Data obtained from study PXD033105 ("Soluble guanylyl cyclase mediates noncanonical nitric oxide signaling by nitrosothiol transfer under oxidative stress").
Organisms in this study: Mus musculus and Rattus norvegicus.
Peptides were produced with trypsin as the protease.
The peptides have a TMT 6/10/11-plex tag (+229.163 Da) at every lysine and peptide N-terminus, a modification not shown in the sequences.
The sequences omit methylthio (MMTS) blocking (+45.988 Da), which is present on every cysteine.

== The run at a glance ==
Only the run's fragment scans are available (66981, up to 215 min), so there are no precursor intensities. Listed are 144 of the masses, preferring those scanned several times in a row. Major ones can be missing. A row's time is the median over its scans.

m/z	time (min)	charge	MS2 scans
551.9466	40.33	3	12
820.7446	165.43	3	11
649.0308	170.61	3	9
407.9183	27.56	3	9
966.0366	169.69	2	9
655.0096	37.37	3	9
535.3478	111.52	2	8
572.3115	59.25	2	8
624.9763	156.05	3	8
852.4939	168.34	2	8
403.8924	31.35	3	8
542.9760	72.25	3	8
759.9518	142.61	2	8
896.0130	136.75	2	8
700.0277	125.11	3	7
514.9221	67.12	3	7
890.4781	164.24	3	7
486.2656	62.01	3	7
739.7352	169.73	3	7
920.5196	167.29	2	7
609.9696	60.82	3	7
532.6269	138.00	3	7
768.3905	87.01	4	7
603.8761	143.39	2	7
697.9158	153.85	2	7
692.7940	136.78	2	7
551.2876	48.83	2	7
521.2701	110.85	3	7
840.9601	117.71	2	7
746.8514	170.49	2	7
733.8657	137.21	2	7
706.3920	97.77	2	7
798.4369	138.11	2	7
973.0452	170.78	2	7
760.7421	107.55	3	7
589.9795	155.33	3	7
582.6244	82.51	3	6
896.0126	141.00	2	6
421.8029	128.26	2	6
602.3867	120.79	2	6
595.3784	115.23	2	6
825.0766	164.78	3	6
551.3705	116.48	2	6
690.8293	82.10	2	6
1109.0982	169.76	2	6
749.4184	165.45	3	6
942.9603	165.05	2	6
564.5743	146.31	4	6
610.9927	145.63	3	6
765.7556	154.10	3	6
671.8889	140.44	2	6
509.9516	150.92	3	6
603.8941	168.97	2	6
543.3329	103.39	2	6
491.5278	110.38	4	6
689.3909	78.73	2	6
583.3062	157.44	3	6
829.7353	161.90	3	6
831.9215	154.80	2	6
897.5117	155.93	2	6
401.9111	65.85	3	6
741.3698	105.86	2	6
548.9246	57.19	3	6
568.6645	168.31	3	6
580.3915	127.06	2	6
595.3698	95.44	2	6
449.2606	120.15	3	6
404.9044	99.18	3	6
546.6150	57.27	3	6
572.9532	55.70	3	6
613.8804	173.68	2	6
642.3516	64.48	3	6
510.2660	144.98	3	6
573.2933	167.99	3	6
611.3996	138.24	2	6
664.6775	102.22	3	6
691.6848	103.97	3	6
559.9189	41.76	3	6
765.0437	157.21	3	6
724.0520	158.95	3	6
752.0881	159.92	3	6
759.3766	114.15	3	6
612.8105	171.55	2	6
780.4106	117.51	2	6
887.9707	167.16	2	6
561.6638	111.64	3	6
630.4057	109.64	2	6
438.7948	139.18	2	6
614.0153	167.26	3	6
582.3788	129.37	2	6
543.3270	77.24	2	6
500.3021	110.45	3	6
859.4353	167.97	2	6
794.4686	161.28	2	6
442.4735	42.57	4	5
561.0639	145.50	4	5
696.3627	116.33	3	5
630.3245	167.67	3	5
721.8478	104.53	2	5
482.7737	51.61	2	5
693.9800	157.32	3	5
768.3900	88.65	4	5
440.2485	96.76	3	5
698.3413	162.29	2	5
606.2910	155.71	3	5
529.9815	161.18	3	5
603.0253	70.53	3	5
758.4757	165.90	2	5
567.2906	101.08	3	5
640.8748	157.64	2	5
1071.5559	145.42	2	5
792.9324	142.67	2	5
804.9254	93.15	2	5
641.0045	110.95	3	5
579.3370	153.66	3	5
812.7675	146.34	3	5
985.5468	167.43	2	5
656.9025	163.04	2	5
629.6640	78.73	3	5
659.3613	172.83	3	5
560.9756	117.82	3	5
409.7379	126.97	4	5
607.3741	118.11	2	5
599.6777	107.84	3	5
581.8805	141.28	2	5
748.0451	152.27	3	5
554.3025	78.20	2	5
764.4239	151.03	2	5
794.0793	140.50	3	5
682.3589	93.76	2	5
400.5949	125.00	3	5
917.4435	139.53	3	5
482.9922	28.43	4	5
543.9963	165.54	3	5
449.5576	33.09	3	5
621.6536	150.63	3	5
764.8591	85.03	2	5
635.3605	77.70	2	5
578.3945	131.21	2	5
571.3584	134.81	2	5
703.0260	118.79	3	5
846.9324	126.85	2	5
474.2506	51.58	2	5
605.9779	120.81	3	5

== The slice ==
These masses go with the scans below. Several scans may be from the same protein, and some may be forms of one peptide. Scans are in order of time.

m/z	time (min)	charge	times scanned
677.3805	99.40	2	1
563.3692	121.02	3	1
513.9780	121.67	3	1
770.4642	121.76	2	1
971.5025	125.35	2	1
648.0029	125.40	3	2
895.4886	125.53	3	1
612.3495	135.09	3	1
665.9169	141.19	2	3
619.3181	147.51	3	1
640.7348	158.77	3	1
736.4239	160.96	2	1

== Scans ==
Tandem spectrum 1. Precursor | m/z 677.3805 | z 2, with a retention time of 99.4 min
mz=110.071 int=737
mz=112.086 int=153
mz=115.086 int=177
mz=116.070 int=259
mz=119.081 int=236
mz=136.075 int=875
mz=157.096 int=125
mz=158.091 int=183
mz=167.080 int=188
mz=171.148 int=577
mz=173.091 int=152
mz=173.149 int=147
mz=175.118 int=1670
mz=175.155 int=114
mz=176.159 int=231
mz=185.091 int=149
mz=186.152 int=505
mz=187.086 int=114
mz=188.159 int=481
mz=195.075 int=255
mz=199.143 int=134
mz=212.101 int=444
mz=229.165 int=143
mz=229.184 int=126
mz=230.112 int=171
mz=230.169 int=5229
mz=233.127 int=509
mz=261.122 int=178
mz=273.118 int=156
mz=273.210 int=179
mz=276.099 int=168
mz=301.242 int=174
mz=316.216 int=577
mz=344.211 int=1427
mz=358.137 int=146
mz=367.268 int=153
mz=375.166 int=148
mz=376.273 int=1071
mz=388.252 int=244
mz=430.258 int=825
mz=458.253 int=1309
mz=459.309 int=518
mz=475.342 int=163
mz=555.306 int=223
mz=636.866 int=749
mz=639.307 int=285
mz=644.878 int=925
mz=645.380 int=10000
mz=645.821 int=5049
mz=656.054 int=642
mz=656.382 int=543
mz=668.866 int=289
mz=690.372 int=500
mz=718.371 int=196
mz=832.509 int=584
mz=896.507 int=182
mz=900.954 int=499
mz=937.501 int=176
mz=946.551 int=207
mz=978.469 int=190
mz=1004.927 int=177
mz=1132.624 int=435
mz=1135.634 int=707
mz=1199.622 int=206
Proposed peptide: NNPYLM[Oxidation]K (confidence 95%)
Protein: Protein VAC14 homolog (Vac14, Q80W92, Rattus norvegicus)
Peak assignments:
mz=110.071 int=737 <none>
mz=112.086 int=153 <none>
mz=115.086 int=177 <none>
mz=116.070 int=259 <none>
mz=119.081 int=236 <none>
mz=136.075 int=875 <imm. Y>
mz=157.096 int=125 <none>
mz=158.091 int=183 <none>
mz=167.080 int=188 <none>
mz=171.148 int=577 <none>
mz=173.091 int=152 <none>
mz=173.149 int=147 <none>
mz=175.118 int=1670 <none>
mz=175.155 int=114 <none>
mz=176.159 int=231 <none>
mz=185.091 int=149 <none>
mz=186.152 int=505 <none>
mz=187.086 int=114 <none>
mz=188.159 int=481 <none>
mz=195.075 int=255 <none>
mz=199.143 int=134 <none>
mz=212.101 int=444 <none>
mz=229.165 int=143 <none>
mz=229.184 int=126 <none>
mz=230.112 int=171 <none>
mz=230.169 int=5229 <cleaved tag>
mz=233.127 int=509 <none>
mz=261.122 int=178 <none>
mz=273.118 int=156 <none>
mz=273.210 int=179 <none>
mz=276.099 int=168 <none>
mz=301.242 int=174 <none>
mz=316.216 int=577 <a1>
mz=344.211 int=1427 <b1>
mz=358.137 int=146 <none>
mz=367.268 int=153 <none>
mz=375.166 int=148 <none>
mz=376.273 int=1071 <y1>
mz=388.252 int=244 <none>
mz=430.258 int=825 <a2>
mz=458.253 int=1309 <b2>
mz=459.309 int=518 <y2-CH4SO>
mz=475.342 int=163 <none>
mz=555.306 int=223 <b3>
mz=636.866 int=749 <none>
mz=639.307 int=285 <none>
mz=644.878 int=925 <none>
mz=645.380 int=10000 <parent-CH4SO 2+>
mz=645.821 int=5049 <none>
mz=656.054 int=642 <none>
mz=656.382 int=543 <none>
mz=668.866 int=289 <parent-NH3 2+>
mz=690.372 int=500 <a4>
mz=718.371 int=196 <b4>
mz=832.509 int=584 <y5-CH4SO>
mz=896.507 int=182 <y5>
mz=900.954 int=499 <none>
mz=937.501 int=176 <none>
mz=946.551 int=207 <y6-CH4SO>
mz=978.469 int=190 <none>
mz=1004.927 int=177 <none>
mz=1132.624 int=435 <none>
mz=1135.634 int=707 <none>
mz=1199.622 int=206 <none>

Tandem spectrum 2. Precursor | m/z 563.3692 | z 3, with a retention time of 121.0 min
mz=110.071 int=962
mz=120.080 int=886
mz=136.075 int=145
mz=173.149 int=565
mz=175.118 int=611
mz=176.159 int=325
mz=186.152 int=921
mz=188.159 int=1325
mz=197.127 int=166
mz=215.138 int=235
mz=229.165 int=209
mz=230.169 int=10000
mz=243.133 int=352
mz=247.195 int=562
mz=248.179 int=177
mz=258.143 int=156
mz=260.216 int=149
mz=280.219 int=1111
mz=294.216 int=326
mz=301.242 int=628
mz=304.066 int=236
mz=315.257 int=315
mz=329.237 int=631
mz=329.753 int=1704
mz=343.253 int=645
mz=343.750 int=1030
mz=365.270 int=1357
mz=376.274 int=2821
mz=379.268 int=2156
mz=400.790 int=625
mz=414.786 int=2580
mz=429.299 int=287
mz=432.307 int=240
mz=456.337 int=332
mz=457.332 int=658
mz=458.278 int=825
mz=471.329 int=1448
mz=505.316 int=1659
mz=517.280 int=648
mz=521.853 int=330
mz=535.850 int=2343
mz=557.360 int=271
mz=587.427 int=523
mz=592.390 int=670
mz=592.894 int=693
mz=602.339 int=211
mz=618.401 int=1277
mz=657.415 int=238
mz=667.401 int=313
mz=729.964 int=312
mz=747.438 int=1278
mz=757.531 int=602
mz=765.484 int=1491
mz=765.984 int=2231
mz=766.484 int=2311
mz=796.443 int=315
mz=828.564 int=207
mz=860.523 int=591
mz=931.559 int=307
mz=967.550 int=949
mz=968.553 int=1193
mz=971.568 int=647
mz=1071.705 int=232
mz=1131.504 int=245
Proposed peptide: KVAALEIEK (confidence 99%)
Protein: Protein VAC14 homolog (Vac14, Q80W92, Rattus norvegicus)
Peak assignments:
mz=110.071 int=962 <none>
mz=120.080 int=886 <none>
mz=136.075 int=145 <none>
mz=173.149 int=565 <none>
mz=175.118 int=611 <none>
mz=176.159 int=325 <none>
mz=186.152 int=921 <none>
mz=188.159 int=1325 <none>
mz=197.127 int=166 <none>
mz=215.138 int=235 <none>
mz=229.165 int=209 <none>
mz=230.169 int=10000 <cleaved tag>
mz=243.133 int=352 <none>
mz=247.195 int=562 <none>
mz=248.179 int=177 <none>
mz=258.143 int=156 <none>
mz=260.216 int=149 <none>
mz=280.219 int=1111 <none>
mz=294.216 int=326 <b1 2+>
mz=301.242 int=628 <none>
mz=304.066 int=236 <none>
mz=315.257 int=315 <none>
mz=329.237 int=631 <none>
mz=329.753 int=1704 <none>
mz=343.253 int=645 <none>
mz=343.750 int=1030 <b2 2+>
mz=365.270 int=1357 <none>
mz=376.274 int=2821 <y1>
mz=379.268 int=2156 <b3 2+>
mz=400.790 int=625 <none>
mz=414.786 int=2580 <b4 2+>
mz=429.299 int=287 <none>
mz=432.307 int=240 <none>
mz=456.337 int=332 <none>
mz=457.332 int=658 <none>
mz=458.278 int=825 <none>
mz=471.329 int=1448 <b5 2+>
mz=505.316 int=1659 <y2>
mz=517.280 int=648 <none>
mz=521.853 int=330 <none>
mz=535.850 int=2343 <b6 2+>
mz=557.360 int=271 <parent-H2O 3+>
mz=587.427 int=523 <b1>
mz=592.390 int=670 <b7 2+>
mz=592.894 int=693 <b7 2+ 13C>
mz=602.339 int=211 <none>
mz=618.401 int=1277 <y3>
mz=657.415 int=238 <none>
mz=667.401 int=313 <none>
mz=729.964 int=312 <none>
mz=747.438 int=1278 <y4>
mz=757.531 int=602 <b3>
mz=765.484 int=1491 <none>
mz=765.984 int=2231 <none>
mz=766.484 int=2311 <none>
mz=796.443 int=315 <none>
mz=828.564 int=207 <b4>
mz=860.523 int=591 <y5>
mz=931.559 int=307 <y6>
mz=967.550 int=949 <none>
mz=968.553 int=1193 <none>
mz=971.568 int=647 <none>
mz=1071.705 int=232 <none>
mz=1131.504 int=245 <none>

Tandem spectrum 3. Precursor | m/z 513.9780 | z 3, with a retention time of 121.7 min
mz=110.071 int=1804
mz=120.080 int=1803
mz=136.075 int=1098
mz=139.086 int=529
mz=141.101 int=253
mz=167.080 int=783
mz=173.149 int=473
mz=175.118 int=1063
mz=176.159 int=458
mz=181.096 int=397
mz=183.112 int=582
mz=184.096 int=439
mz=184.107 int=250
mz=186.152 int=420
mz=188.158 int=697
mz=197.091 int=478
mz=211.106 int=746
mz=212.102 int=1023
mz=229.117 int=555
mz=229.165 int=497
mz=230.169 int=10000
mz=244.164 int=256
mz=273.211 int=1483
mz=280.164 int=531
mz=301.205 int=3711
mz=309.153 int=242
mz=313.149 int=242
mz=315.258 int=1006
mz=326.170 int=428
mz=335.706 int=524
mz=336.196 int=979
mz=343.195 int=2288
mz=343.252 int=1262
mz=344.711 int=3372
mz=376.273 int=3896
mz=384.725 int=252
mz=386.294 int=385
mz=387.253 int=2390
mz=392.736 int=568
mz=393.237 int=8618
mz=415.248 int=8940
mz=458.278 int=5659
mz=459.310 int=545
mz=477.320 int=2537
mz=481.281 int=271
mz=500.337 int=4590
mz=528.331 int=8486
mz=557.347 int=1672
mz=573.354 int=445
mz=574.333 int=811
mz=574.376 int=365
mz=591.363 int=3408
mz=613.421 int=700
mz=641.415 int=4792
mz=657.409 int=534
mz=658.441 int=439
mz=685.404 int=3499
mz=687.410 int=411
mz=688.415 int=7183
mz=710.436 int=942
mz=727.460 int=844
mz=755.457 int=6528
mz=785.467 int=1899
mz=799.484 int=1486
Proposed peptide: ANLLNPPNTK (confidence 99%)
Protein: Protein VAC14 homolog (Vac14, Q80W92, Rattus norvegicus)
Peak assignments:
mz=110.071 int=1804 <none>
mz=120.080 int=1803 <none>
mz=136.075 int=1098 <none>
mz=139.086 int=529 <none>
mz=141.101 int=253 <none>
mz=167.080 int=783 <none>
mz=173.149 int=473 <none>
mz=175.118 int=1063 <none>
mz=176.159 int=458 <none>
mz=181.096 int=397 <none>
mz=183.112 int=582 <none>
mz=184.096 int=439 <none>
mz=184.107 int=250 <internal NP-CO>
mz=186.152 int=420 <none>
mz=188.158 int=697 <none>
mz=197.091 int=478 <none>
mz=211.106 int=746 <none>
mz=212.102 int=1023 <internal NP>
mz=229.117 int=555 <none>
mz=229.165 int=497 <none>
mz=230.169 int=10000 <cleaved tag>
mz=244.164 int=256 <none>
mz=273.211 int=1483 <a1>
mz=280.164 int=531 <none>
mz=301.205 int=3711 <b1>
mz=309.153 int=242 <internal NPP>
mz=313.149 int=242 <internal PNT>
mz=315.258 int=1006 <none>
mz=326.170 int=428 <none>
mz=335.706 int=524 <y4-H2O 2+>
mz=336.196 int=979 <y4-NH3 2+>
mz=343.195 int=2288 <none>
mz=343.252 int=1262 <none>
mz=344.711 int=3372 <y4 2+>
mz=376.273 int=3896 <y1>
mz=384.725 int=252 <y5-NH3 2+>
mz=386.294 int=385 <none>
mz=387.253 int=2390 <a2>
mz=392.736 int=568 <none>
mz=393.237 int=8618 <y5 2+>
mz=415.248 int=8940 <b2>
mz=458.278 int=5659 <none>
mz=459.310 int=545 <y2-H2O>
mz=477.320 int=2537 <y2>
mz=481.281 int=271 <none>
mz=500.337 int=4590 <a3>
mz=528.331 int=8486 <b3>
mz=557.347 int=1672 <none>
mz=573.354 int=445 <y3-H2O>
mz=574.333 int=811 <y3-NH3>
mz=574.376 int=365 <none>
mz=591.363 int=3408 <y3>
mz=613.421 int=700 <a4>
mz=641.415 int=4792 <b4>
mz=657.409 int=534 <none>
mz=658.441 int=439 <none>
mz=685.404 int=3499 <none>
mz=687.410 int=411 <none>
mz=688.415 int=7183 <y4>
mz=710.436 int=942 <none>
mz=727.460 int=844 <a5>
mz=755.457 int=6528 <b5>
mz=785.467 int=1899 <y5>
mz=799.484 int=1486 <none>

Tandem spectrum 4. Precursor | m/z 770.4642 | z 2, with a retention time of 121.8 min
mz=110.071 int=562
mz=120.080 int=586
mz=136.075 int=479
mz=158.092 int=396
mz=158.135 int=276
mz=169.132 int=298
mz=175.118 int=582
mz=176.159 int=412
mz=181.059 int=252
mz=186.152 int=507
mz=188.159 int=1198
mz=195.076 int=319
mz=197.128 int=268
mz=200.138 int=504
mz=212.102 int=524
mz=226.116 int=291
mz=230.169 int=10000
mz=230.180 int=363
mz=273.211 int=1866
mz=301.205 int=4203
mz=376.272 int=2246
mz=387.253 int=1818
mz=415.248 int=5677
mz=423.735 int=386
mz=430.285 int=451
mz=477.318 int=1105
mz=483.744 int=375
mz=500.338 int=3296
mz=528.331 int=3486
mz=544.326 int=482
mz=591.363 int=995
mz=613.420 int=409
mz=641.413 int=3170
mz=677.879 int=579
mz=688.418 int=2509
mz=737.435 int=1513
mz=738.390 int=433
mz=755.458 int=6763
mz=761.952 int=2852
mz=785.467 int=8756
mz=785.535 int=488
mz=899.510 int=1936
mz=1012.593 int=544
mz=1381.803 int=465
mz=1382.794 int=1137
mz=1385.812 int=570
Same neutral mass as scan 3, at another charge and at about the same time. Recurring here: scan 3's b3, b4, b5, y1, y2, y3, y4 and y5.
Proposed peptide: ANLLNPPNTK (confidence 99%)
Protein: Protein VAC14 homolog (Vac14, Q80W92, Rattus norvegicus)
Peak assignments:
mz=110.071 int=562 <none>
mz=120.080 int=586 <none>
mz=136.075 int=479 <none>
mz=158.092 int=396 <none>
mz=158.135 int=276 <none>
mz=169.132 int=298 <none>
mz=175.118 int=582 <none>
mz=176.159 int=412 <none>
mz=181.059 int=252 <none>
mz=186.152 int=507 <none>
mz=188.159 int=1198 <none>
mz=195.076 int=319 <none>
mz=197.128 int=268 <none>
mz=200.138 int=504 <none>
mz=212.102 int=524 <internal NP>
mz=226.116 int=291 <none>
mz=230.169 int=10000 <cleaved tag>
mz=230.180 int=363 <none>
mz=273.211 int=1866 <a1>
mz=301.205 int=4203 <b1>
mz=376.272 int=2246 <y1>
mz=387.253 int=1818 <a2>
mz=415.248 int=5677 <b2>
mz=423.735 int=386 <none>
mz=430.285 int=451 <none>
mz=477.318 int=1105 <y2>
mz=483.744 int=375 <none>
mz=500.338 int=3296 <a3>
mz=528.331 int=3486 <b3>
mz=544.326 int=482 <none>
mz=591.363 int=995 <y3>
mz=613.420 int=409 <a4>
mz=641.413 int=3170 <b4>
mz=677.879 int=579 <none>
mz=688.418 int=2509 <y4>
mz=737.435 int=1513 <none>
mz=738.390 int=433 <none>
mz=755.458 int=6763 <b5>
mz=761.952 int=2852 <parent-NH3 2+>
mz=785.467 int=8756 <y5>
mz=785.535 int=488 <none>
mz=899.510 int=1936 <y6>
mz=1012.593 int=544 <y7>
mz=1381.803 int=465 <none>
mz=1382.794 int=1137 <none>
mz=1385.812 int=570 <none>

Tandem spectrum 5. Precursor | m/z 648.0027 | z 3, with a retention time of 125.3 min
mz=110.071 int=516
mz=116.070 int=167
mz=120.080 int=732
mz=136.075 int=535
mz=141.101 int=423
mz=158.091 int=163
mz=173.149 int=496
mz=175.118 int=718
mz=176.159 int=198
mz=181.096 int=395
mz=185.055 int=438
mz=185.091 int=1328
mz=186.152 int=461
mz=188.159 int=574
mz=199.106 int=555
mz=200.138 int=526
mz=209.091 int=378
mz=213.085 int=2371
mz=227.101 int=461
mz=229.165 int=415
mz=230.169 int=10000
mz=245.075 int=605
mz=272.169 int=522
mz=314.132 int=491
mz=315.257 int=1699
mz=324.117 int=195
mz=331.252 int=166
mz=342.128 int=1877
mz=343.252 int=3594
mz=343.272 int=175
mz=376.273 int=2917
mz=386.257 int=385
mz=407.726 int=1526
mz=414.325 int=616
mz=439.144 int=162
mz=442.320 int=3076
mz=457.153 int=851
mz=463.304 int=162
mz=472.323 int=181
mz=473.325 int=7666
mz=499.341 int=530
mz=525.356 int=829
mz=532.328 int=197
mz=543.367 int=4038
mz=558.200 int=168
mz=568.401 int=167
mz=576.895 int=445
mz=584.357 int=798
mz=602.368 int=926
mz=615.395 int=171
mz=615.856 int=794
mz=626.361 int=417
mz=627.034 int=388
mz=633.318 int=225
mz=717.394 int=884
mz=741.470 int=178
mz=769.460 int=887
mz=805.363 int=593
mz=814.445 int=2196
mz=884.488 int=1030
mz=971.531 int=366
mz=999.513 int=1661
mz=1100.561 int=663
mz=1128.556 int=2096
Proposed peptide: LVTPEDDEPDEPK (confidence 99%)
Protein: Protein VAC14 homolog (Vac14, Q80W92, Rattus norvegicus)
Peak assignments:
mz=110.071 int=516 <none>
mz=116.070 int=167 <none>
mz=120.080 int=732 <none>
mz=136.075 int=535 <none>
mz=141.101 int=423 <none>
mz=158.091 int=163 <none>
mz=173.149 int=496 <none>
mz=175.118 int=718 <none>
mz=176.159 int=198 <none>
mz=181.096 int=395 <internal TP-H2O>
mz=185.055 int=438 <none>
mz=185.091 int=1328 <internal PD-CO>
mz=186.152 int=461 <none>
mz=188.159 int=574 <none>
mz=199.106 int=555 <internal TP>
mz=200.138 int=526 <none>
mz=209.091 int=378 <internal PE-H2O>
mz=213.085 int=2371 <internal PD>
mz=227.101 int=461 <internal PE>
mz=229.165 int=415 <none>
mz=230.169 int=10000 <cleaved tag>
mz=245.075 int=605 <internal ED>
mz=272.169 int=522 <none>
mz=314.132 int=491 <none>
mz=315.257 int=1699 <a1>
mz=324.117 int=195 <internal PED-H2O>
mz=331.252 int=166 <none>
mz=342.128 int=1877 <internal PED>
mz=343.252 int=3594 <b1>
mz=343.272 int=175 <none>
mz=376.273 int=2917 <y1>
mz=386.257 int=385 <none>
mz=407.726 int=1526 <y5 2+>
mz=414.325 int=616 <a2>
mz=439.144 int=162 <none>
mz=442.320 int=3076 <b2>
mz=457.153 int=851 <internal PEDD>
mz=463.304 int=162 <none>
mz=472.323 int=181 <none>
mz=473.325 int=7666 <y2>
mz=499.341 int=530 <none>
mz=525.356 int=829 <b3-H2O>
mz=532.328 int=197 <none>
mz=543.367 int=4038 <b3>
mz=558.200 int=168 <none>
mz=568.401 int=167 <none>
mz=576.895 int=445 <none>
mz=584.357 int=798 <y3-H2O>
mz=602.368 int=926 <y3>
mz=615.395 int=171 <none>
mz=615.856 int=794 <none>
mz=626.361 int=417 <none>
mz=627.034 int=388 <none>
mz=633.318 int=225 <none>
mz=717.394 int=884 <y4>
mz=741.470 int=178 <a5>
mz=769.460 int=887 <b5>
mz=805.363 int=593 <none>
mz=814.445 int=2196 <y5>
mz=884.488 int=1030 <b6>
mz=971.531 int=366 <none>
mz=999.513 int=1661 <b7>
mz=1100.561 int=663 <a8>
mz=1128.556 int=2096 <b8>

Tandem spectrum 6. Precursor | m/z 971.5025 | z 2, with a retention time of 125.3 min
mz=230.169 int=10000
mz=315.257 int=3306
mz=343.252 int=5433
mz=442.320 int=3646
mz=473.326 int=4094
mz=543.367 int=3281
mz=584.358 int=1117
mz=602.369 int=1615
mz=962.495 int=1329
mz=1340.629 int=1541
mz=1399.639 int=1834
The same neutral mass as scan 5, at another charge and at about the same time. Recurring here: that scan's b1, b2, b3, y2 and y3.
Proposed peptide: LVTPEDDEPDEPK (confidence 90%)
Protein: Protein VAC14 homolog (Vac14, Q80W92, Rattus norvegicus)
Peak assignments:
mz=230.169 int=10000 <cleaved tag>
mz=315.257 int=3306 <a1>
mz=343.252 int=5433 <b1>
mz=442.320 int=3646 <b2>
mz=473.326 int=4094 <y2>
mz=543.367 int=3281 <b3>
mz=584.358 int=1117 <y3-H2O>
mz=602.369 int=1615 <y3>
mz=962.495 int=1329 <parent-H2O 2+>
mz=1340.629 int=1541 <b10>
mz=1399.639 int=1834 <y10>

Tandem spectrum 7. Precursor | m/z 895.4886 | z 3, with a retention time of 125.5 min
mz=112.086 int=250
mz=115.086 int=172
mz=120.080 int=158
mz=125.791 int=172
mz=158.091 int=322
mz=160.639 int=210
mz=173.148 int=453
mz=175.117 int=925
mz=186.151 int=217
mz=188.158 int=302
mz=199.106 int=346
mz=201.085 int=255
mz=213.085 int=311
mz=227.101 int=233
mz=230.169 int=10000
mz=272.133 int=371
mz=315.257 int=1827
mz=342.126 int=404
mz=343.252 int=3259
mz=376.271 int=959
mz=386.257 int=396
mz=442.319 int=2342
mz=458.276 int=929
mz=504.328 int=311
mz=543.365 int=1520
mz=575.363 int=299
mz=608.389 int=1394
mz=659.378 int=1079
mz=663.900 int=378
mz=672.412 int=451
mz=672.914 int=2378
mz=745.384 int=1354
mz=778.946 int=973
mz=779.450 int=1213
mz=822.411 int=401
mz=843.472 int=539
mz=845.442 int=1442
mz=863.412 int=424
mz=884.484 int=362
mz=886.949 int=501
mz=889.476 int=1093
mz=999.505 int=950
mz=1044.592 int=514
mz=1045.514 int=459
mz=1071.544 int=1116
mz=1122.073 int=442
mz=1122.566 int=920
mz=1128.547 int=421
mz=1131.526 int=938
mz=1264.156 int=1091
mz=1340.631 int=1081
Relative to scan 6, the neutral mass is about 742.45 Da heavier. The peaks in common include scan 6's b1, b2, b3 and b10.
Proposed peptide: LVTPEDDEPDEPKSVAQK (confidence 99%)
Protein: Protein VAC14 homolog (Vac14, Q80W92, Rattus norvegicus)
Peak assignments:
mz=112.086 int=250 <none>
mz=115.086 int=172 <none>
mz=120.080 int=158 <none>
mz=125.791 int=172 <none>
mz=158.091 int=322 <none>
mz=160.639 int=210 <none>
mz=173.148 int=453 <none>
mz=175.117 int=925 <none>
mz=186.151 int=217 <none>
mz=188.158 int=302 <none>
mz=199.106 int=346 <internal TP>
mz=201.085 int=255 <none>
mz=213.085 int=311 <internal PD>
mz=227.101 int=233 <internal PE>
mz=230.169 int=10000 <cleaved tag>
mz=272.133 int=371 <none>
mz=315.257 int=1827 <a1>
mz=342.126 int=404 <internal PED>
mz=343.252 int=3259 <b1>
mz=376.271 int=959 <y1>
mz=386.257 int=396 <none>
mz=442.319 int=2342 <b2>
mz=458.276 int=929 <none>
mz=504.328 int=311 <y2>
mz=543.365 int=1520 <b3>
mz=575.363 int=299 <y3>
mz=608.389 int=1394 <y7 2+>
mz=659.378 int=1079 <none>
mz=663.900 int=378 <y8-H2O 2+>
mz=672.412 int=451 <none>
mz=672.914 int=2378 <y8 2+>
mz=745.384 int=1354 <none>
mz=778.946 int=973 <y10 2+>
mz=779.450 int=1213 <y10 2+ 13C>
mz=822.411 int=401 <none>
mz=843.472 int=539 <y11 2+>
mz=845.442 int=1442 <none>
mz=863.412 int=424 <none>
mz=884.484 int=362 <b6>
mz=886.949 int=501 <none>
mz=889.476 int=1093 <parent-H2O 3+>
mz=999.505 int=950 <b7>
mz=1044.592 int=514 <none>
mz=1045.514 int=459 <none>
mz=1071.544 int=1116 <y15 2+>
mz=1122.073 int=442 <y16 2+>
mz=1122.566 int=920 <y16 2+ 13C>
mz=1128.547 int=421 <b8>
mz=1131.526 int=938 <none>
mz=1264.156 int=1091 <none>
mz=1340.631 int=1081 <b10>

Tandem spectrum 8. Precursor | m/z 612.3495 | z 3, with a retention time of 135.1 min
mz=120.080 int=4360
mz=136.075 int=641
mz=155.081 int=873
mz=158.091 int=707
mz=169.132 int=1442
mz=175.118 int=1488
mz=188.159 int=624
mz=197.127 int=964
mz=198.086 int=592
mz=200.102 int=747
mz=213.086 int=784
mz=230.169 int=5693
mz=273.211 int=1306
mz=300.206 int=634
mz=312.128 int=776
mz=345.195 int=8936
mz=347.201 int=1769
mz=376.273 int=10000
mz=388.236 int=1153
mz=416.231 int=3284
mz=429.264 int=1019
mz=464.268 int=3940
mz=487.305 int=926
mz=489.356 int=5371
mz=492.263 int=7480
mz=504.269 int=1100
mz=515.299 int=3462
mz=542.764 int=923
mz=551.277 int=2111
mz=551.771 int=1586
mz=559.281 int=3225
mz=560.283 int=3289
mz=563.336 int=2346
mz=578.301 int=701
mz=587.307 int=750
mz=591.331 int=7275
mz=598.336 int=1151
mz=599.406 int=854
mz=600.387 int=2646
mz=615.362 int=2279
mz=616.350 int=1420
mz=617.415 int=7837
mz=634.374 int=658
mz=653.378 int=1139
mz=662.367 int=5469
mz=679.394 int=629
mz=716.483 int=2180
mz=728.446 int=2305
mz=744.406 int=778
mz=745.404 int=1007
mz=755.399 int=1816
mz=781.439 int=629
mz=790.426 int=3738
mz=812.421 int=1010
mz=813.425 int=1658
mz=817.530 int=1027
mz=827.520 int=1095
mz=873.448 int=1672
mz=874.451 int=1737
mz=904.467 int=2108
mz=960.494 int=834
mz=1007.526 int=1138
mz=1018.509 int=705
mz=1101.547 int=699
Proposed peptide: DFVAQNNTVQIK (confidence 99%)
Protein: Protein VAC14 homolog (Vac14, Q80W92, Rattus norvegicus)
Peak assignments:
mz=120.080 int=4360 <imm. F>
mz=136.075 int=641 <none>
mz=155.081 int=873 <none>
mz=158.091 int=707 <none>
mz=169.132 int=1442 <none>
mz=175.118 int=1488 <none>
mz=188.159 int=624 <none>
mz=197.127 int=964 <none>
mz=198.086 int=592 <none>
mz=200.102 int=747 <internal AQ>
mz=213.086 int=784 <none>
mz=230.169 int=5693 <cleaved tag>
mz=273.211 int=1306 <none>
mz=300.206 int=634 <none>
mz=312.128 int=776 <none>
mz=345.195 int=8936 <b1>
mz=347.201 int=1769 <none>
mz=376.273 int=10000 <y1>
mz=388.236 int=1153 <none>
mz=416.231 int=3284 <none>
mz=429.264 int=1019 <none>
mz=464.268 int=3940 <a2>
mz=487.305 int=926 <none>
mz=489.356 int=5371 <y2>
mz=492.263 int=7480 <b2>
mz=504.269 int=1100 <none>
mz=515.299 int=3462 <none>
mz=542.764 int=923 <none>
mz=551.277 int=2111 <none>
mz=551.771 int=1586 <none>
mz=559.281 int=3225 <none>
mz=560.283 int=3289 <none>
mz=563.336 int=2346 <a3>
mz=578.301 int=701 <none>
mz=587.307 int=750 <none>
mz=591.331 int=7275 <b3>
mz=598.336 int=1151 <none>
mz=599.406 int=854 <y3-H2O>
mz=600.387 int=2646 <y3-NH3>
mz=615.362 int=2279 <none>
mz=616.350 int=1420 <none>
mz=617.415 int=7837 <y3>
mz=634.374 int=658 <a4>
mz=653.378 int=1139 <none>
mz=662.367 int=5469 <b4>
mz=679.394 int=629 <none>
mz=716.483 int=2180 <y4>
mz=728.446 int=2305 <none>
mz=744.406 int=778 <none>
mz=745.404 int=1007 <none>
mz=755.399 int=1816 <none>
mz=781.439 int=629 <none>
mz=790.426 int=3738 <b5>
mz=812.421 int=1010 <none>
mz=813.425 int=1658 <none>
mz=817.530 int=1027 <y5>
mz=827.520 int=1095 <none>
mz=873.448 int=1672 <none>
mz=874.451 int=1737 <none>
mz=904.467 int=2108 <b6>
mz=960.494 int=834 <none>
mz=1007.526 int=1138 <none>
mz=1018.509 int=705 <b7>
mz=1101.547 int=699 <b8-H2O>

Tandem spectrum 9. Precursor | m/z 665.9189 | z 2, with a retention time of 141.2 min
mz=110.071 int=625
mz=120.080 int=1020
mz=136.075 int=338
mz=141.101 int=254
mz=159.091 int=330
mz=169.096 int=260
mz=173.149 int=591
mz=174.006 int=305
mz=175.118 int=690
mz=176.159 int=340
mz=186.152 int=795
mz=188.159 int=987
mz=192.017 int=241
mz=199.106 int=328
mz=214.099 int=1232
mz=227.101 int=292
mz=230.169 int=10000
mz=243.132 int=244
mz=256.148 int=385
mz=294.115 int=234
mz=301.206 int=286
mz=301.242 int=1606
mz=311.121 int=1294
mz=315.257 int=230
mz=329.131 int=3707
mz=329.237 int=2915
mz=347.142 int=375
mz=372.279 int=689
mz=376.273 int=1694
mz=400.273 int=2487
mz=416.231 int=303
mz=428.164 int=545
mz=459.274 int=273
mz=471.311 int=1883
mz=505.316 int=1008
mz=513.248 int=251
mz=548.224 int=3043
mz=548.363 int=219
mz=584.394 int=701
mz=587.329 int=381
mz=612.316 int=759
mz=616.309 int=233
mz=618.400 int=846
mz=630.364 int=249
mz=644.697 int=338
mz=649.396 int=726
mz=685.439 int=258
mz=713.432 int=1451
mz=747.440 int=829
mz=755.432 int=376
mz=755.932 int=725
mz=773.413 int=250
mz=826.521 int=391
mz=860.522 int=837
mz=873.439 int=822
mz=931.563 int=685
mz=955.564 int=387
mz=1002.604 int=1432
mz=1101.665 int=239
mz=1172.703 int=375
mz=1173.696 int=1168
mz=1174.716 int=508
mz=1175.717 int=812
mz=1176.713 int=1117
Against scan 2, the neutral mass is about 357.26 Da lighter. Recurring here: that scan's y1, y2, y3, y4, y5 and y6. Shifted by that mass: scan 2's b3 to 400.273 (b2 here), b4 to 471.311 (b3 here).
Proposed peptide: VAALEIEK (confidence 99%)
Protein: Protein VAC14 homolog (Vac14, Q80W92, Rattus norvegicus)
Peak assignments:
mz=110.071 int=625 <none>
mz=120.080 int=1020 <none>
mz=136.075 int=338 <none>
mz=141.101 int=254 <none>
mz=159.091 int=330 <none>
mz=169.096 int=260 <none>
mz=173.149 int=591 <none>
mz=174.006 int=305 <none>
mz=175.118 int=690 <none>
mz=176.159 int=340 <none>
mz=186.152 int=795 <none>
mz=188.159 int=987 <none>
mz=192.017 int=241 <none>
mz=199.106 int=328 <none>
mz=214.099 int=1232 <none>
mz=227.101 int=292 <none>
mz=230.169 int=10000 <cleaved tag>
mz=243.132 int=244 <none>
mz=256.148 int=385 <none>
mz=294.115 int=234 <none>
mz=301.206 int=286 <none>
mz=301.242 int=1606 <a1>
mz=311.121 int=1294 <none>
mz=315.257 int=230 <none>
mz=329.131 int=3707 <none>
mz=329.237 int=2915 <b1>
mz=347.142 int=375 <none>
mz=372.279 int=689 <a2>
mz=376.273 int=1694 <y1>
mz=400.273 int=2487 <b2>
mz=416.231 int=303 <none>
mz=428.164 int=545 <none>
mz=459.274 int=273 <none>
mz=471.311 int=1883 <b3>
mz=505.316 int=1008 <y2>
mz=513.248 int=251 <none>
mz=548.224 int=3043 <none>
mz=548.363 int=219 <none>
mz=584.394 int=701 <b4>
mz=587.329 int=381 <none>
mz=612.316 int=759 <none>
mz=616.309 int=233 <none>
mz=618.400 int=846 <y3>
mz=630.364 int=249 <none>
mz=644.697 int=338 <none>
mz=649.396 int=726 <none>
mz=685.439 int=258 <a5>
mz=713.432 int=1451 <b5>
mz=747.440 int=829 <y4>
mz=755.432 int=376 <none>
mz=755.932 int=725 <none>
mz=773.413 int=250 <none>
mz=826.521 int=391 <b6>
mz=860.522 int=837 <y5>
mz=873.439 int=822 <none>
mz=931.563 int=685 <y6>
mz=955.564 int=387 <b7>
mz=1002.604 int=1432 <y7>
mz=1101.665 int=239 <none>
mz=1172.703 int=375 <none>
mz=1173.696 int=1168 <none>
mz=1174.716 int=508 <none>
mz=1175.717 int=812 <none>
mz=1176.713 int=1117 <none>

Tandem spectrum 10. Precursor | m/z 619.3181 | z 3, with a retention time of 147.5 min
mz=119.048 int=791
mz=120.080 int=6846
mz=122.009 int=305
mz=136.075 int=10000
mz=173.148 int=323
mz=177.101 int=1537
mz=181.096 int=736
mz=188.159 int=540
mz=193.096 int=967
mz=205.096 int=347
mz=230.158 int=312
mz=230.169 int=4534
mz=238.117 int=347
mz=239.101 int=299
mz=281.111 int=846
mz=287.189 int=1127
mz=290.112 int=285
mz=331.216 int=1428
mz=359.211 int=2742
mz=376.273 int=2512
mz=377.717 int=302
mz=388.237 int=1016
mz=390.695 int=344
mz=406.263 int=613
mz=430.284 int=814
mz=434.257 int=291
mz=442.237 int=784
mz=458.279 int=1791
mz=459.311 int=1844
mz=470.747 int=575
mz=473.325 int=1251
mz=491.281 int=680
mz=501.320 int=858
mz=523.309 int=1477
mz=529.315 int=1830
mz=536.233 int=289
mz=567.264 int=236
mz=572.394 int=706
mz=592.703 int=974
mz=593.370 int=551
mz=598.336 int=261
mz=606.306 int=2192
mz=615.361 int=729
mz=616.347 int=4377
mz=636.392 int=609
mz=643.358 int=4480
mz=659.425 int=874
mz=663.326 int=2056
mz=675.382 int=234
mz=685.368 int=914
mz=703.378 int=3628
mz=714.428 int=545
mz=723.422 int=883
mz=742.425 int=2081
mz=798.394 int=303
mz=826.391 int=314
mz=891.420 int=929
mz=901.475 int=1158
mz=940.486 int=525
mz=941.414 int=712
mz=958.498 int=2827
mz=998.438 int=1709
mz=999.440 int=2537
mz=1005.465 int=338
Proposed peptide: EVANVCNQSLM[Oxidation]K (confidence 99%)
Protein: Protein VAC14 homolog (Vac14, Q80W92, Rattus norvegicus)
Peak assignments:
mz=119.048 int=791 <none>
mz=120.080 int=6846 <none>
mz=122.009 int=305 <none>
mz=136.075 int=10000 <none>
mz=173.148 int=323 <none>
mz=177.101 int=1537 <none>
mz=181.096 int=736 <none>
mz=188.159 int=540 <none>
mz=193.096 int=967 <none>
mz=205.096 int=347 <none>
mz=230.158 int=312 <none>
mz=230.169 int=4534 <cleaved tag>
mz=238.117 int=347 <none>
mz=239.101 int=299 <none>
mz=281.111 int=846 <none>
mz=287.189 int=1127 <none>
mz=290.112 int=285 <none>
mz=331.216 int=1428 <a1>
mz=359.211 int=2742 <b1>
mz=376.273 int=2512 <y1>
mz=377.717 int=302 <none>
mz=388.237 int=1016 <none>
mz=390.695 int=344 <none>
mz=406.263 int=613 <none>
mz=430.284 int=814 <a2>
mz=434.257 int=291 <none>
mz=442.237 int=784 <none>
mz=458.279 int=1791 <b2>
mz=459.311 int=1844 <y2-CH4SO>
mz=470.747 int=575 <none>
mz=473.325 int=1251 <none>
mz=491.281 int=680 <none>
mz=501.320 int=858 <a3>
mz=523.309 int=1477 <y2>
mz=529.315 int=1830 <b3>
mz=536.233 int=289 <none>
mz=567.264 int=236 <none>
mz=572.394 int=706 <y3-CH4SO>
mz=592.703 int=974 <none>
mz=593.370 int=551 <none>
mz=598.336 int=261 <none>
mz=606.306 int=2192 <none>
mz=615.361 int=729 <a4>
mz=616.347 int=4377 <none>
mz=636.392 int=609 <y3>
mz=643.358 int=4480 <b4>
mz=659.425 int=874 <y4-CH4SO>
mz=663.326 int=2056 <none>
mz=675.382 int=234 <none>
mz=685.368 int=914 <none>
mz=703.378 int=3628 <none>
mz=714.428 int=545 <a5>
mz=723.422 int=883 <y4>
mz=742.425 int=2081 <b5>
mz=798.394 int=303 <none>
mz=826.391 int=314 <none>
mz=891.420 int=929 <b6>
mz=901.475 int=1158 <none>
mz=940.486 int=525 <none>
mz=941.414 int=712 <none>
mz=958.498 int=2827 <none>
mz=998.438 int=1709 <none>
mz=999.440 int=2537 <none>
mz=1005.465 int=338 <b7>

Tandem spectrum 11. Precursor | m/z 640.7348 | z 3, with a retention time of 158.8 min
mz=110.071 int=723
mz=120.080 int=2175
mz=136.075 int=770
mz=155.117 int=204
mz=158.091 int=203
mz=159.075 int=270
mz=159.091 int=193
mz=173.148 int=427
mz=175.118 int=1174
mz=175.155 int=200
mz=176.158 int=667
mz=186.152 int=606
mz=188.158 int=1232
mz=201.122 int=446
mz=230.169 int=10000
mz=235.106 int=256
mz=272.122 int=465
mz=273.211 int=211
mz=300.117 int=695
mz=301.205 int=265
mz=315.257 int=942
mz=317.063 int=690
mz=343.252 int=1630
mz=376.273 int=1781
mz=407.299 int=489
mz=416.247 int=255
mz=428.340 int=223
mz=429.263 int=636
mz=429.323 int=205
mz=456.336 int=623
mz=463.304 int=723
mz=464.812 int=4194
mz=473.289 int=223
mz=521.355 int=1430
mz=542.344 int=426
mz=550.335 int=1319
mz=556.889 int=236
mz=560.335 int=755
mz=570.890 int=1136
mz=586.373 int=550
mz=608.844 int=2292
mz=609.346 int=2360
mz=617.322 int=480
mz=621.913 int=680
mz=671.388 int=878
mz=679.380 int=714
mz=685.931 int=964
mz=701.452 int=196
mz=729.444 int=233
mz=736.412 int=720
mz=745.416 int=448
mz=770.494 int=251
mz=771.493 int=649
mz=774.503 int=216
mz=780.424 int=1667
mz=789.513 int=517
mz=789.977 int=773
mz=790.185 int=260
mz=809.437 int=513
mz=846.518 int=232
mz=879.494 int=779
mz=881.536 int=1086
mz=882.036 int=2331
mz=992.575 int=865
Proposed peptide: LLKDIVTESSK (confidence 99%)
Protein: Protein VAC14 homolog (Vac14, Q80W92, Rattus norvegicus)
Peak assignments:
mz=110.071 int=723 <none>
mz=120.080 int=2175 <none>
mz=136.075 int=770 <none>
mz=155.117 int=204 <none>
mz=158.091 int=203 <none>
mz=159.075 int=270 <none>
mz=159.091 int=193 <none>
mz=173.148 int=427 <none>
mz=175.118 int=1174 <none>
mz=175.155 int=200 <none>
mz=176.158 int=667 <none>
mz=186.152 int=606 <none>
mz=188.158 int=1232 <none>
mz=201.122 int=446 <none>
mz=230.169 int=10000 <cleaved tag>
mz=235.106 int=256 <none>
mz=272.122 int=465 <none>
mz=273.211 int=211 <none>
mz=300.117 int=695 <none>
mz=301.205 int=265 <none>
mz=315.257 int=942 <a1>
mz=317.063 int=690 <none>
mz=343.252 int=1630 <b1>
mz=376.273 int=1781 <y1>
mz=407.299 int=489 <b3 2+>
mz=416.247 int=255 <none>
mz=428.340 int=223 <a2>
mz=429.263 int=636 <none>
mz=429.323 int=205 <none>
mz=456.336 int=623 <b2>
mz=463.304 int=723 <y2>
mz=464.812 int=4194 <b4 2+>
mz=473.289 int=223 <none>
mz=521.355 int=1430 <b5 2+>
mz=542.344 int=426 <none>
mz=550.335 int=1319 <y3>
mz=556.889 int=236 <none>
mz=560.335 int=755 <none>
mz=570.890 int=1136 <b6 2+>
mz=586.373 int=550 <internal LKD>
mz=608.844 int=2292 <none>
mz=609.346 int=2360 <none>
mz=617.322 int=480 <none>
mz=621.913 int=680 <none>
mz=671.388 int=878 <none>
mz=679.380 int=714 <y4>
mz=685.931 int=964 <b8 2+>
mz=701.452 int=196 <none>
mz=729.444 int=233 <b9 2+>
mz=736.412 int=720 <none>
mz=745.416 int=448 <none>
mz=770.494 int=251 <none>
mz=771.493 int=649 <none>
mz=774.503 int=216 <none>
mz=780.424 int=1667 <y5>
mz=789.513 int=517 <none>
mz=789.977 int=773 <none>
mz=790.185 int=260 <none>
mz=809.437 int=513 <none>
mz=846.518 int=232 <none>
mz=879.494 int=779 <y6>
mz=881.536 int=1086 <none>
mz=882.036 int=2331 <none>
mz=992.575 int=865 <y7>

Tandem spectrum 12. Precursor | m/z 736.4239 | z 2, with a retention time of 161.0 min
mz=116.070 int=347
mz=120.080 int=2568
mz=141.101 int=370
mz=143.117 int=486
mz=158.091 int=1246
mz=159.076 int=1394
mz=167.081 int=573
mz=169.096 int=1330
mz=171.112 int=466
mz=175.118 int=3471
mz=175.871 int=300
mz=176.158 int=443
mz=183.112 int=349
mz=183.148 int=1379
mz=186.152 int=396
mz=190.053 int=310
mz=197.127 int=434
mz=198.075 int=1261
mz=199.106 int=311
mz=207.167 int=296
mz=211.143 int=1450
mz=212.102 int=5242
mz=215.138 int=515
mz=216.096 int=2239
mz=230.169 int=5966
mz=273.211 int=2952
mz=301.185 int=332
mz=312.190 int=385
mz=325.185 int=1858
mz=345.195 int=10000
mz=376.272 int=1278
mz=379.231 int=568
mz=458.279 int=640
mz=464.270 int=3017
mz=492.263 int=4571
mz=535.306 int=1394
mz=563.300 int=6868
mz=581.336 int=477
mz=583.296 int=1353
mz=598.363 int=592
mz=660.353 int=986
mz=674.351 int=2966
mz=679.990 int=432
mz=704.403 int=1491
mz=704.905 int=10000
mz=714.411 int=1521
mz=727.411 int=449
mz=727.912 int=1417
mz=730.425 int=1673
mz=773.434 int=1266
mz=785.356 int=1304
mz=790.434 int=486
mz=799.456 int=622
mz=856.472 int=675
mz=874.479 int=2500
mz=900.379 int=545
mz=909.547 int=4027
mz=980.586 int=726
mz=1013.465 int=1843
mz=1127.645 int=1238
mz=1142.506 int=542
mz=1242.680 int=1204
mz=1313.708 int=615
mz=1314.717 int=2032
Proposed peptide: DFAPLTPNIVR (confidence 99%)
Protein: Protein VAC14 homolog (Vac14, Q80W92, Rattus norvegicus)
Peak assignments:
mz=116.070 int=347 <none>
mz=120.080 int=2568 <imm. F>
mz=141.101 int=370 <internal AP-CO>
mz=143.117 int=486 <none>
mz=158.091 int=1246 <y1-NH3>
mz=159.076 int=1394 <none>
mz=167.081 int=573 <none>
mz=169.096 int=1330 <internal AP>
mz=171.112 int=466 <internal TP-CO>
mz=175.118 int=3471 <y1>
mz=175.871 int=300 <none>
mz=176.158 int=443 <none>
mz=183.112 int=349 <none>
mz=183.148 int=1379 <internal PL-CO>
mz=186.152 int=396 <none>
mz=190.053 int=310 <none>
mz=197.127 int=434 <internal LT-H2O>
mz=198.075 int=1261 <none>
mz=199.106 int=311 <internal TP>
mz=207.167 int=296 <none>
mz=211.143 int=1450 <internal PL>
mz=212.102 int=5242 <internal PN>
mz=215.138 int=515 <internal LT>
mz=216.096 int=2239 <none>
mz=230.169 int=5966 <cleaved tag>
mz=273.211 int=2952 <none>
mz=301.185 int=332 <none>
mz=312.190 int=385 <internal PLT>
mz=325.185 int=1858 <internal PNI>
mz=345.195 int=10000 <b1>
mz=376.272 int=1278 <none>
mz=379.231 int=568 <none>
mz=458.279 int=640 <none>
mz=464.270 int=3017 <a2>
mz=492.263 int=4571 <b2>
mz=535.306 int=1394 <a3>
mz=563.300 int=6868 <b3>
mz=581.336 int=477 <y5-NH3>
mz=583.296 int=1353 <none>
mz=598.363 int=592 <y5>
mz=660.353 int=986 <b4>
mz=674.351 int=2966 <none>
mz=679.990 int=432 <none>
mz=704.403 int=1491 <none>
mz=704.905 int=10000 <none>
mz=714.411 int=1521 <none>
mz=727.411 int=449 <parent-H2O 2+>
mz=727.912 int=1417 <parent-NH3 2+>
mz=730.425 int=1673 <none>
mz=773.434 int=1266 <b5>
mz=785.356 int=1304 <none>
mz=790.434 int=486 <none>
mz=799.456 int=622 <none>
mz=856.472 int=675 <b6-H2O>
mz=874.479 int=2500 <b6>
mz=900.379 int=545 <none>
mz=909.547 int=4027 <y8>
mz=980.586 int=726 <y9>
mz=1013.465 int=1843 <none>
mz=1127.645 int=1238 <y10>
mz=1142.506 int=542 <none>
mz=1242.680 int=1204 <none>
mz=1313.708 int=615 <none>
mz=1314.717 int=2032 <none>

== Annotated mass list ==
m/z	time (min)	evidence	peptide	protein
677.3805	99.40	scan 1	NNPYLM[Oxidation]K	Vac14
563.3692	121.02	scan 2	KVAALEIEK	Vac14
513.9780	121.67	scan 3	ANLLNPPNTK	Vac14
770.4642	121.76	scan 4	ANLLNPPNTK	Vac14
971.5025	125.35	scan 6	LVTPEDDEPDEPK	Vac14
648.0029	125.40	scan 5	LVTPEDDEPDEPK	Vac14
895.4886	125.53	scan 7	LVTPEDDEPDEPKSVAQK	Vac14
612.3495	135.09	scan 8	DFVAQNNTVQIK	Vac14
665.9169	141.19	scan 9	VAALEIEK	Vac14
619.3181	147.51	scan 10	EVANVCNQSLM[Oxidation]K	Vac14
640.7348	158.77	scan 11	LLKDIVTESSK	Vac14
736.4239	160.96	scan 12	DFAPLTPNIVR	Vac14

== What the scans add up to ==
- Scans 1, 2, 3, 4, 5, 6, 7, 8, 9, 10, 11 and 12: 10 peptides of Protein VAC14 homolog (Vac14, Q80W92, Rattus norvegicus). These scans cover residues 6-16, 27-35, 39-50, 160-170, 319-348, 504-513 and 690-696 of its 783 residues.